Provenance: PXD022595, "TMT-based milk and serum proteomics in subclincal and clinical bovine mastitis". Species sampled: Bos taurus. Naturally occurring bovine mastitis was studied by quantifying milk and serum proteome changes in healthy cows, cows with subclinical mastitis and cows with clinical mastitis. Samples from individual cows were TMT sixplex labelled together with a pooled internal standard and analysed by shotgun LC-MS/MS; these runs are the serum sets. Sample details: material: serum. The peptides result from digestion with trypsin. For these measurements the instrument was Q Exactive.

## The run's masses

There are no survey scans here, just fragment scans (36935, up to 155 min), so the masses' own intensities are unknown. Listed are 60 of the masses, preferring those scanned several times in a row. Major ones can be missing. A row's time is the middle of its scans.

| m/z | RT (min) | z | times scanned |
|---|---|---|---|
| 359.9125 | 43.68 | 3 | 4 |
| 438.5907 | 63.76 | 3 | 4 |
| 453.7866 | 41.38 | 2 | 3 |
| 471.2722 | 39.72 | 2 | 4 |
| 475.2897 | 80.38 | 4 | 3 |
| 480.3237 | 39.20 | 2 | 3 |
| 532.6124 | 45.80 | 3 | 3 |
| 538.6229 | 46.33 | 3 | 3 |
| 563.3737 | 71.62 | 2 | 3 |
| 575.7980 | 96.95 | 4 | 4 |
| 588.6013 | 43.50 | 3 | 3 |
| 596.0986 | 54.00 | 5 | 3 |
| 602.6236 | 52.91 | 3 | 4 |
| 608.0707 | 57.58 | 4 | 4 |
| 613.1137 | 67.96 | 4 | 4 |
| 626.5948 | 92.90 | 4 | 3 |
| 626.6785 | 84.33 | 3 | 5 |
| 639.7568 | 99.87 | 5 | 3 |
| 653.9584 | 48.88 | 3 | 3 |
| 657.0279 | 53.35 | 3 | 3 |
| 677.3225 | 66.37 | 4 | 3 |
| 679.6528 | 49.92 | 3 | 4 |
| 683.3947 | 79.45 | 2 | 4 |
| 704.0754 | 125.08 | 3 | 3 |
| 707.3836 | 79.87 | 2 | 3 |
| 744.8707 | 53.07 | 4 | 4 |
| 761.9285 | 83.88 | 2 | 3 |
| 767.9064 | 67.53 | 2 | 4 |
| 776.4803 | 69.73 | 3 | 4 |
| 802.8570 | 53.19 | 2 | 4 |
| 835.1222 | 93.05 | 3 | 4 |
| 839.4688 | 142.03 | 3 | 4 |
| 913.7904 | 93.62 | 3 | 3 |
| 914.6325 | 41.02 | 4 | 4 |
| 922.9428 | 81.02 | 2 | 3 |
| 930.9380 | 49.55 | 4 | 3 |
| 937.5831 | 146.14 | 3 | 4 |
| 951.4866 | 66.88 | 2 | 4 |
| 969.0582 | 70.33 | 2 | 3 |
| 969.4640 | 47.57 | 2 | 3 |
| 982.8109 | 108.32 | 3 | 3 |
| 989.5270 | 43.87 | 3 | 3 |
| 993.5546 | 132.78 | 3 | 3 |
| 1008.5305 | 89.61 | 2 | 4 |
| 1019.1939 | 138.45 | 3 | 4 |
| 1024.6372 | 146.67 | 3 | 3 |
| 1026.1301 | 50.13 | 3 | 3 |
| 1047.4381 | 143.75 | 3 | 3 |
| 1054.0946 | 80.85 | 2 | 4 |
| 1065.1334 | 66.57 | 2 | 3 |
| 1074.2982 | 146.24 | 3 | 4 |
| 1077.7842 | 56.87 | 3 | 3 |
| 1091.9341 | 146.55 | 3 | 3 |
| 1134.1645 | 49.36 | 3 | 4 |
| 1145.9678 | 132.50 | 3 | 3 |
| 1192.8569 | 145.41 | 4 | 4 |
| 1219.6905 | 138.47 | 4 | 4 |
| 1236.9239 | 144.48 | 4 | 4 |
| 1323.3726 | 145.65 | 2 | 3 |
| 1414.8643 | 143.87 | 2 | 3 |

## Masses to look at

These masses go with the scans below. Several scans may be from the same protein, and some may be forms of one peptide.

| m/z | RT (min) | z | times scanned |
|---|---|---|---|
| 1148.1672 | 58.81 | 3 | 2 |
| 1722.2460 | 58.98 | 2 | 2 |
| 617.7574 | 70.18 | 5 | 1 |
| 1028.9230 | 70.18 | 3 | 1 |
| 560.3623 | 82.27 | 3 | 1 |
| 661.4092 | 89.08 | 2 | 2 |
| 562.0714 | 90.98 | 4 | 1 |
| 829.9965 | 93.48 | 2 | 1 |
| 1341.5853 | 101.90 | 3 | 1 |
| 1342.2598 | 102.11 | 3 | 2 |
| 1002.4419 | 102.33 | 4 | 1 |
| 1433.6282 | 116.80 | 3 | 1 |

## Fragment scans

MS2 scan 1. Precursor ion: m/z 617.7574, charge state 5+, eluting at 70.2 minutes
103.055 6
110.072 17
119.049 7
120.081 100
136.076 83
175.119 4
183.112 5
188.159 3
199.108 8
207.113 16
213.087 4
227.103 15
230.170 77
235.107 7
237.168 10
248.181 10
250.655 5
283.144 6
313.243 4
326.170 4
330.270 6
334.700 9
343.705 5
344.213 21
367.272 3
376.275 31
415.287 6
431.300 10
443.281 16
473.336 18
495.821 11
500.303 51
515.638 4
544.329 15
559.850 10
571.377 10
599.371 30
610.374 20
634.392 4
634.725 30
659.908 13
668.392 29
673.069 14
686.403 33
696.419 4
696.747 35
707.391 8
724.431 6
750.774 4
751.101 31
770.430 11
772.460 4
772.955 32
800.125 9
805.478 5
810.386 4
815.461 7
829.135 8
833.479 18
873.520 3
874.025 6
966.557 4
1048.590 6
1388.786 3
Peak annotations:
* 120.081 = F immonium
* 136.076 = Y immonium
* 230.170 = intact tag
* 500.303 = b3
* 696.747 = y12^3+
* 686.403 = b5
* 772.955 = y9^2+
* 376.275 = y1
* 751.101 = y13^3+
* 599.371 = b4
* 634.725 = y10^3+
* 668.392 = b5-18
* 344.213 = b1
* 610.374 = y6^2+
* 833.479 = b6
* 207.113 = int SF-28
* 443.281 = b2
* 227.103 = int PE
* 544.329 = int ADK[+229.1629]
* 673.069 = y11^3+
* 659.908 = y7^2+
* 770.430 = b10^2+
* 495.821 = y4^2+
* 571.377 = a4
* 431.300 = y3^2+
* 559.850 = y5^2+
* 800.125 = y14^3+
* 829.135 = y15^3+
* 199.108 = int PE-28
* 707.391 = int YADK[+229.1629]
* 815.461 = b6-18
* 235.107 = int SF
* 415.287 = a2
* 724.431 = y8^2+
* 805.478 = a6
* 326.170 = int PEV
* 515.638 = y9^3+
* 367.272 = y2^2+
Possible sequences:
#1 [+229.1629]-NVGVSFYADK[+229.1629]PEVTQEQK[+229.1629]K[+229.1629] as its M+1 isotope (99%)
From: Alpha-1-acid glycoprotein (ORM1, Q3SZR3)

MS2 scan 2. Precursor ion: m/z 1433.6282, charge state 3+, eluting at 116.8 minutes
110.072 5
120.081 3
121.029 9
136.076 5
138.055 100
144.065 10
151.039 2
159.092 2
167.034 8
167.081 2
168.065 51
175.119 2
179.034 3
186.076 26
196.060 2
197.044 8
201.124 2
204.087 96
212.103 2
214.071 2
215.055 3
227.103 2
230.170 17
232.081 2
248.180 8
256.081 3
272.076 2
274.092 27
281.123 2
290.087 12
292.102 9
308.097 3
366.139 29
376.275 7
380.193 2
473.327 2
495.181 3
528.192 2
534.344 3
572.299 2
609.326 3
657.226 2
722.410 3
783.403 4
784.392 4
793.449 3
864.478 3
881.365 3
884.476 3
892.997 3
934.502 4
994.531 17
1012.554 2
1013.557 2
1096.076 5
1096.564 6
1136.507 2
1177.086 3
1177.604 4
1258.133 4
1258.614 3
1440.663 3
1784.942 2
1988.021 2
Peak annotations:
* 138.055 = HexNAc fragment oxonium
* 204.087 = HexNAc oxonium
* 168.065 = HexNAc-2H2O oxonium
* 366.139 = HexHexNAc oxonium
* 274.092 = NeuAc-H2O oxonium
* 186.076 = HexNAc-H2O oxonium
* 994.531 = Y1^2+
* 230.170 = intact tag
* 290.087 = NeuGc-H2O oxonium
* 144.065 = HexNAc fragment oxonium
* 292.102 = NeuAc oxonium
* 376.275 = y1
* 1096.076 = Y2^2+
* 1258.133 = Y4^2+
* 793.449 = b5
* 120.081 = F immonium
* 892.997 = Y0^2+
* 1177.086 = Y3^2+
* 534.344 = y3
* 864.478 = b6
* 722.410 = b4
* 308.097 = NeuGc oxonium
* 609.326 = b3
* 528.192 = Hex2HexNAc oxonium
* 159.092 = W immonium
Possible sequences:
#1 [+229.1629]-TFMLAASWN[+2511.8628]GTK[+229.1629] as its M+2 isotope (90%)
From: Alpha-1-acid glycoprotein (ORM1, Q3SZR3)

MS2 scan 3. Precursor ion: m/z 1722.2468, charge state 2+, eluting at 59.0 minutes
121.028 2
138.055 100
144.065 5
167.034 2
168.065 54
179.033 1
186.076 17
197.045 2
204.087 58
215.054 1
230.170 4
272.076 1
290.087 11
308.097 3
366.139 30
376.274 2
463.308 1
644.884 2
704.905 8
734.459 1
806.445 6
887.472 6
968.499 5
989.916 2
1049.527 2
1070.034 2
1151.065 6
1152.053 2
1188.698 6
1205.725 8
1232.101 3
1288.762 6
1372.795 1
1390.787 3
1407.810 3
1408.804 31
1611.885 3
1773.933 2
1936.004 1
Peak annotations:
* 138.055 = HexNAc fragment oxonium
* 204.087 = HexNAc oxonium
* 168.065 = HexNAc-2H2O oxonium
* 1408.804 = Y1
* 366.139 = HexHexNAc oxonium
* 186.076 = HexNAc-H2O oxonium
* 290.087 = NeuGc-H2O oxonium
* 1205.725 = Y0
* 704.905 = Y1^2+
* 806.445 = Y2^2+
* 887.472 = Y3^2+
* 144.065 = HexNAc fragment oxonium
* 968.499 = Y4^2+
* 230.170 = intact tag
* 1611.885 = Y2
* 308.097 = NeuGc oxonium
* 1773.933 = Y3
* 1049.527 = Y5^2+
* 376.274 = y1
* 1936.004 = Y4
* 463.308 = y2
* 734.459 = y5
Possible sequences:
#1 [+229.1629]-QN[+2236.7623]GTLSK[+229.1629] as its M+1 isotope (90%)
From: Alpha-1-acid glycoprotein (ORM1, Q3SZR3)

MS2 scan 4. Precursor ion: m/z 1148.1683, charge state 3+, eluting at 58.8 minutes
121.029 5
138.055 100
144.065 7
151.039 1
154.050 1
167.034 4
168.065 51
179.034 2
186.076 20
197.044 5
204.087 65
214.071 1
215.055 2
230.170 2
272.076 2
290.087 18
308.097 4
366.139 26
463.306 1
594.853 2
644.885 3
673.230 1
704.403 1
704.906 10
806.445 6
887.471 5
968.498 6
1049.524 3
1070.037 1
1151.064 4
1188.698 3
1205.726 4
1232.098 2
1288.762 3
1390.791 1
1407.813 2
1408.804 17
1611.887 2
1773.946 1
Peak annotations: none
Possible sequences: unassigned

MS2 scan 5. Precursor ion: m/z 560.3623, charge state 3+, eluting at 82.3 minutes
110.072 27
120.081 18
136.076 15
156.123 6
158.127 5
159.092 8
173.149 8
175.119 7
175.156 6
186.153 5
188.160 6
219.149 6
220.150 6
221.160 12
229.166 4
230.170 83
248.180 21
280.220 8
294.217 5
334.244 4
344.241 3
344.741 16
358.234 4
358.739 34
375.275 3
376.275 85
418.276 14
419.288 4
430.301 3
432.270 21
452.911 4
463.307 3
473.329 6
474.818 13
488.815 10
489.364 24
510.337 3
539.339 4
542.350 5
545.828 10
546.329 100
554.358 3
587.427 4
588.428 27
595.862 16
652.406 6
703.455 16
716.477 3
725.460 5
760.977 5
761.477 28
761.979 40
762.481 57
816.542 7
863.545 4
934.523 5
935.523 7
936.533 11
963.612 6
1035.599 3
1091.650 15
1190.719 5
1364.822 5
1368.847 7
Peak annotations:
* 546.329 = b5^2+
* 376.275 = y1
* 230.170 = intact tag
* 358.739 = b2^2+
* 588.428 = y3
* 489.364 = y2
* 432.270 = b3^2+
* 120.081 = F immonium
* 703.455 = y4
* 595.862 = b6^2+
* 1091.650 = b5
* 488.815 = b4^2+
* 816.542 = y5
* 652.406 = b7^2+
* 963.612 = y6
* 294.217 = b1^2+
* 1190.719 = b6
* 587.427 = b1
* 863.545 = b3
* 554.358 = parent-18^3+
* 716.477 = b2
Possible sequences:
#1 [+229.1629]-K[+229.1629]EFLDVIK[+229.1629] (99%)
From: Alpha-1-acid glycoprotein (ORM1, Q3SZR3)

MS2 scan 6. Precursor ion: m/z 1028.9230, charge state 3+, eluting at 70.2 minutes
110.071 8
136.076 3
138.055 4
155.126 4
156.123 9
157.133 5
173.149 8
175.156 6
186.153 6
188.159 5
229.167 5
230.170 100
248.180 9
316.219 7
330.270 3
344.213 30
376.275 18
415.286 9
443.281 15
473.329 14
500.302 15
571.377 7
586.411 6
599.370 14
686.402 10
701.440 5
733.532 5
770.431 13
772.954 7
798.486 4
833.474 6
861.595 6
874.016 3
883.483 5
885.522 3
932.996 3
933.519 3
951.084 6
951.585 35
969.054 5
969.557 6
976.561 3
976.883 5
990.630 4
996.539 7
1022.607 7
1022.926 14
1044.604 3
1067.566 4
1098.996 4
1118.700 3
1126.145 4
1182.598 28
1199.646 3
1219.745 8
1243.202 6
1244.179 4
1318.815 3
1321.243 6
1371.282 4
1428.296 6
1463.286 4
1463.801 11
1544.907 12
Peak annotations:
* 230.170 = intact tag
* 951.585 = y10^2+
* 344.213 = b1
* 1182.598 = b9
* 376.275 = y1
* 500.302 = b3
* 443.281 = b2
* 599.370 = b4
* 1022.926 = parent-17^3+
* 770.431 = b10^2+
* 1544.907 = y9
* 686.402 = b5
* 415.286 = a2
* 1219.745 = y6
* 772.954 = y9^2+
* 571.377 = a4
* 996.539 = b7
* 316.219 = a1
* 1321.243 = y17^2+
* 833.474 = b6
* 1243.202 = y15^2+
* 861.595 = y3
* 733.532 = y2
* 883.483 = b12^2+
* 990.630 = y4
* 1067.566 = b8
* 1126.145 = y13^2+
* 136.076 = Y immonium
* 1318.815 = y7
* 1044.604 = y12^2+
* 1118.700 = y5
Possible sequences:
#1 [+229.1629]-NVGVSFYADK[+229.1629]PEVTQEQK[+229.1629]K[+229.1629] as its M+1 isotope (99%)
From: Alpha-1-acid glycoprotein (ORM1, Q3SZR3)

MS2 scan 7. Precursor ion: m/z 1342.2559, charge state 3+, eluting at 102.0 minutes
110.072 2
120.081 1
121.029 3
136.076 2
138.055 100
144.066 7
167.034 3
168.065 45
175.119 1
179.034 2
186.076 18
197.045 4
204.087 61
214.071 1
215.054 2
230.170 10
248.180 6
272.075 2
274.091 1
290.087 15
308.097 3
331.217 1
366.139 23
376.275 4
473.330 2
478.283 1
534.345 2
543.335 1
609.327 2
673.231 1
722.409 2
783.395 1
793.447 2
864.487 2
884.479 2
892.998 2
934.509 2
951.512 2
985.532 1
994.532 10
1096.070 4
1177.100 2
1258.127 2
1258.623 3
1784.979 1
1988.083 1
Peak annotations:
* 138.055 = HexNAc fragment oxonium
* 204.087 = HexNAc oxonium
* 168.065 = HexNAc-2H2O oxonium
* 366.139 = HexHexNAc oxonium
* 186.076 = HexNAc-H2O oxonium
* 230.170 = intact tag
* 994.532 = Y1^2+
* 144.066 = HexNAc fragment oxonium
* 376.275 = y1
* 1096.070 = Y2^2+
* 1258.623 = Y4^2+ 13C
* 609.327 = b3
* 722.409 = b4
* 793.447 = b5
* 1177.100 = Y3^2+
* 892.998 = Y0^2+
* 864.487 = b6
* 534.345 = y3
* 1258.127 = Y4^2+
* 951.512 = b7
* 331.217 = b1
* 478.283 = b2
* 1784.979 = Y0
* 120.081 = F immonium
Possible sequences:
#1 [+229.1629]-TFMLAASWNGTK[+229.1629] plus an N-glycan near 2239 Da; its composition is open, taking the precursor as the M+1 isotope peak (90%)
From: Alpha-1-acid glycoprotein (ORM1, Q3SZR3)

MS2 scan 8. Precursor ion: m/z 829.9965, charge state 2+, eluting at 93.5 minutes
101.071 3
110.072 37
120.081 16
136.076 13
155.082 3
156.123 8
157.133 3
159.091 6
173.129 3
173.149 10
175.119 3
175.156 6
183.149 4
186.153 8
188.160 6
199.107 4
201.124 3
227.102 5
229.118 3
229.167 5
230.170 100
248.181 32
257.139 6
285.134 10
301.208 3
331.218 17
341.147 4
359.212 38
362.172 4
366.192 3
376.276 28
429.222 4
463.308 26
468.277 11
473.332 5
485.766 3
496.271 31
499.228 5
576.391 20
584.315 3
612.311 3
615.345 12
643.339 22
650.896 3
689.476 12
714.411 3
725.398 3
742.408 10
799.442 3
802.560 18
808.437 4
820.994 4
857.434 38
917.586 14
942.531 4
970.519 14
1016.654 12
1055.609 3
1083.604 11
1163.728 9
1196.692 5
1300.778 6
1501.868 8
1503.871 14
Peak annotations:
* 230.170 = intact tag
* 359.212 = b1
* 857.434 = b5
* 110.072 = H immonium
* 496.271 = b2
* 376.276 = y1
* 463.308 = y2
* 643.339 = b3
* 576.391 = y3
* 802.560 = y5
* 331.218 = a1
* 120.081 = F immonium
* 970.519 = b6
* 917.586 = y6
* 689.476 = y4
* 615.345 = a3
* 1016.654 = y7
* 468.277 = a2
* 1083.604 = b7
* 285.134 = int HF
* 742.408 = b4
* 1163.728 = y8
* 257.139 = int HF-28
* 1300.778 = y9
* 1196.692 = b8
* 499.228 = int HFVD
* 820.994 = parent-18^2+
* 362.172 = int FVD
* 429.222 = b5^2+
* 942.531 = a6
* 714.411 = a4
* 229.118 = int DL
* 650.896 = y9^2+
* 173.129 = int LS-28
* 1055.609 = a7
* 201.124 = int LS
* 485.766 = b6^2+
Possible sequences:
#1 [+229.1629]-EHFVDLLLSK[+229.1629] (99%)
From: Alpha-1-acid glycoprotein (ORM1, Q3SZR3)

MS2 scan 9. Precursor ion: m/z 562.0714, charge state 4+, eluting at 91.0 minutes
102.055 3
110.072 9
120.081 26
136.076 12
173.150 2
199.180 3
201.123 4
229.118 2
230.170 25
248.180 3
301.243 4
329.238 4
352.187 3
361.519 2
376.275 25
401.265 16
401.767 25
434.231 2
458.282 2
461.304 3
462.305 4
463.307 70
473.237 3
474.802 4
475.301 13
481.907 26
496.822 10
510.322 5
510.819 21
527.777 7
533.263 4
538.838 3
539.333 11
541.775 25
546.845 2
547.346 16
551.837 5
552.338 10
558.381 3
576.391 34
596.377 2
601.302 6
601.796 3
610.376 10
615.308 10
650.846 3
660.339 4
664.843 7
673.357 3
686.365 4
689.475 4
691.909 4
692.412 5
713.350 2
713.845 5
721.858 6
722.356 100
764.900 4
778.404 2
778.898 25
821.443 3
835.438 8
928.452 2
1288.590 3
Against scan 8, this peptide measures about 586.28 Da heavier. Recurring here: that scan's y1, y2, y3 and y4. Shifted by that mass, divided by the ion's charge: scan 8's b5^2+ to 722.356 (b10^2+ here), b6^2+ to 778.898 (b11^2+ here).
Peak annotations:
* 722.356 = b10^2+
* 463.307 = y2
* 576.391 = y3
* 120.081 = F immonium
* 481.907 = b10^3+
* 376.275 = y1
* 541.775 = b7^2+
* 230.170 = intact tag
* 778.898 = b11^2+
* 615.308 = b8^2+
* 110.072 = H immonium
* 835.438 = b12^2+
* 664.843 = b9^2+
* 713.845 = b10-17^2+
* 329.238 = b1
* 660.339 = b4
* 689.475 = y4
* 301.243 = a1
* 533.263 = b7-17^2+
* 201.123 = int LS
* 102.055 = E immonium
* 558.381 = y3-18
* 713.350 = b10-18^2+
* 928.452 = b6-17
* 229.118 = int DL
* 361.519 = b7^3+
* 458.282 = b2
Possible sequences:
#1 [+229.1629]-VESDREHFVDLLLSK[+229.1629] (99%)
From: Alpha-1-acid glycoprotein (ORM1, Q3SZR3)

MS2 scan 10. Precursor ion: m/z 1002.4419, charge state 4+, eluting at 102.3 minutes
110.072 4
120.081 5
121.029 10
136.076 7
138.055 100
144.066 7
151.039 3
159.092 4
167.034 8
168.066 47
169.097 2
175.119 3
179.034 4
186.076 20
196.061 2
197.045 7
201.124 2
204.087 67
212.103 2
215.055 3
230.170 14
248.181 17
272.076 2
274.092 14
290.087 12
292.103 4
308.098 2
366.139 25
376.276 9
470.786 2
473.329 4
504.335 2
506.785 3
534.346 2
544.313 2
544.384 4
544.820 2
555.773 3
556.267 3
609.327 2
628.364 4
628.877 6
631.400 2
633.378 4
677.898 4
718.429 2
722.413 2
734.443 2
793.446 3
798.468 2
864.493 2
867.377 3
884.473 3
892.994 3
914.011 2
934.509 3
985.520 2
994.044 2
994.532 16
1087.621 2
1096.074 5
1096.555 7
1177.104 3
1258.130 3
Peak annotations:
* 138.055 = HexNAc fragment oxonium
* 204.087 = HexNAc oxonium
* 168.066 = HexNAc-2H2O oxonium
* 366.139 = HexHexNAc oxonium
* 186.076 = HexNAc-H2O oxonium
* 994.532 = Y1^2+
* 230.170 = intact tag
* 274.092 = NeuAc-H2O oxonium
* 290.087 = NeuGc-H2O oxonium
* 376.276 = y1
* 144.066 = HexNAc fragment oxonium
* 120.081 = F immonium
* 1096.074 = Y2^2+
* 292.103 = NeuAc oxonium
* 159.092 = W immonium
* 892.994 = Y0^2+
* 793.446 = b5
* 1258.130 = Y4^2+
* 1177.104 = Y3^2+
* 308.098 = NeuGc oxonium
* 609.327 = b3
* 722.413 = b4
* 864.493 = b6
* 534.346 = y3
Possible sequences:
#1 [+229.1629]-TFMLAASWN[+2220.7674]GTK[+229.1629] as its M+1 isotope (90%)
From: Alpha-1-acid glycoprotein (ORM1, Q3SZR3)

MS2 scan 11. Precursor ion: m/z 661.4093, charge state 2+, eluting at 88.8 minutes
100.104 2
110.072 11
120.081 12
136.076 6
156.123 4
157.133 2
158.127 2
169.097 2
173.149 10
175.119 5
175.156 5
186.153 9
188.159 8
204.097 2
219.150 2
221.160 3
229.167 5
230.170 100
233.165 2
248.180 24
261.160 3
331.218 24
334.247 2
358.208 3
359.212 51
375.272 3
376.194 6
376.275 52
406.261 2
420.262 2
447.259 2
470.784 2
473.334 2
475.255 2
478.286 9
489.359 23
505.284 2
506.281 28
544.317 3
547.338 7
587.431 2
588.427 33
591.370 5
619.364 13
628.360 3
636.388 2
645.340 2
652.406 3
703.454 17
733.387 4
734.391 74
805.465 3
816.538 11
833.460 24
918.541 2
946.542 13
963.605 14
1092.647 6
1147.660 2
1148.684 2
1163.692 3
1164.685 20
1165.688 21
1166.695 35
Against scan 5, this peptide measures about 357.26 Da lighter. Recurring here: scan 5's y1, y2, y3, y4, y5 and y6. Moved by the same mass: that scan's b2 to 359.212 (b1 here), b3 to 506.281 (b2 here), b5 to 734.391 (b4 here), b6 to 833.460 (b5 here).
Peak annotations:
* 230.170 = intact tag
* 734.391 = b4
* 376.275 = y1
* 359.212 = b1
* 588.427 = y3
* 506.281 = b2
* 833.460 = b5
* 331.218 = a1
* 489.359 = y2
* 703.454 = y4
* 963.605 = y6
* 619.364 = b3
* 946.542 = b6
* 120.081 = F immonium
* 816.538 = y5
* 478.286 = a2
* 591.370 = a3
* 805.465 = a5
* 652.406 = parent-18^2+
* 261.160 = int FL
* 233.165 = int FL-28
* 475.255 = int FLDV
Possible sequences:
#1 [+229.1629]-EFLDVIK[+229.1629] (99%)
From: Alpha-1-acid glycoprotein (ORM1, Q3SZR3)

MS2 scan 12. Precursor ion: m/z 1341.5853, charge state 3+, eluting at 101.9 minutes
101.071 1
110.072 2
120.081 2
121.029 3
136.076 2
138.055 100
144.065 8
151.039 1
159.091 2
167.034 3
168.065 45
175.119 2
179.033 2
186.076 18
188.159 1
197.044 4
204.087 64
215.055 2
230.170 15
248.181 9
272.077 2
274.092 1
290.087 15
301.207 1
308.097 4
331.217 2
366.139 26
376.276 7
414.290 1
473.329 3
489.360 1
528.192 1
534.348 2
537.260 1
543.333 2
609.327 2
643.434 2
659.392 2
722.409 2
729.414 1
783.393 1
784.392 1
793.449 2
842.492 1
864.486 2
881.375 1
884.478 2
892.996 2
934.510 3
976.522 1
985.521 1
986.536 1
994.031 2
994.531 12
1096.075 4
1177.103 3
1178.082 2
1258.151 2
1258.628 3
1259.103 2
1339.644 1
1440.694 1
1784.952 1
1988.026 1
Peak annotations:
* 138.055 = HexNAc fragment oxonium
* 204.087 = HexNAc oxonium
* 168.065 = HexNAc-2H2O oxonium
* 366.139 = HexHexNAc oxonium
* 186.076 = HexNAc-H2O oxonium
* 230.170 = intact tag
* 290.087 = NeuGc-H2O oxonium
* 994.531 = Y1^2+
* 144.065 = HexNAc fragment oxonium
* 376.276 = y1
* 1096.075 = Y2^2+
* 308.097 = NeuGc oxonium
* 1177.103 = Y3^2+
* 722.409 = b4
* 892.996 = Y0^2+
* 120.081 = F immonium
* 793.449 = b5
* 609.327 = b3
* 864.486 = b6
* 159.091 = W immonium
* 331.217 = b1
* 534.348 = y3
* 528.192 = Hex2HexNAc oxonium
Possible sequences:
#1 [+229.1629]-TFMLAASWN[+2236.7623]GTK[+229.1629] as its M+1 isotope (90%)
From: Alpha-1-acid glycoprotein (ORM1, Q3SZR3)

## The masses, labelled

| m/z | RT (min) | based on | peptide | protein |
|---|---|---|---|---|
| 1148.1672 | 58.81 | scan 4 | not assigned | - |
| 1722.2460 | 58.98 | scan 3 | [+229.1629]-QN[+2236.7623]GTLSK[+229.1629] as its M+1 isotope | ORM1 |
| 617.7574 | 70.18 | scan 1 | [+229.1629]-NVGVSFYADK[+229.1629]PEVTQEQK[+229.1629]K[+229.1629] as its M+1 isotope | ORM1 |
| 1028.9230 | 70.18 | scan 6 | [+229.1629]-NVGVSFYADK[+229.1629]PEVTQEQK[+229.1629]K[+229.1629] as its M+1 isotope | ORM1 |
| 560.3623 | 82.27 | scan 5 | [+229.1629]-K[+229.1629]EFLDVIK[+229.1629] | ORM1 |
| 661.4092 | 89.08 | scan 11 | [+229.1629]-EFLDVIK[+229.1629] | ORM1 |
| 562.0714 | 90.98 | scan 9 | [+229.1629]-VESDREHFVDLLLSK[+229.1629] | ORM1 |
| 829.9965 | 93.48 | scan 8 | [+229.1629]-EHFVDLLLSK[+229.1629] | ORM1 |
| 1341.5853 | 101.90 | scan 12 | [+229.1629]-TFMLAASWN[+2236.7623]GTK[+229.1629] as its M+1 isotope | ORM1 |
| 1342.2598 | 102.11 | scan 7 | [+229.1629]-TFMLAASWNGTK[+229.1629] carrying about 2239 Da of N-glycan of unsettled composition, taking the precursor as the M+1 isotope peak | ORM1 |
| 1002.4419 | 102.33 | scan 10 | [+229.1629]-TFMLAASWN[+2220.7674]GTK[+229.1629] as its M+1 isotope | ORM1 |
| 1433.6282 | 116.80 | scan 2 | [+229.1629]-TFMLAASWN[+2511.8628]GTK[+229.1629] as its M+2 isotope | ORM1 |

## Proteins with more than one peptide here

- Scans 1, 2, 3, 5, 6, 7, 8, 9, 10, 11 and 12: 7 peptides of Alpha-1-acid glycoprotein (ORM1, Q3SZR3). These scans cover residues 103-124 and 128-165 of its 202 residues.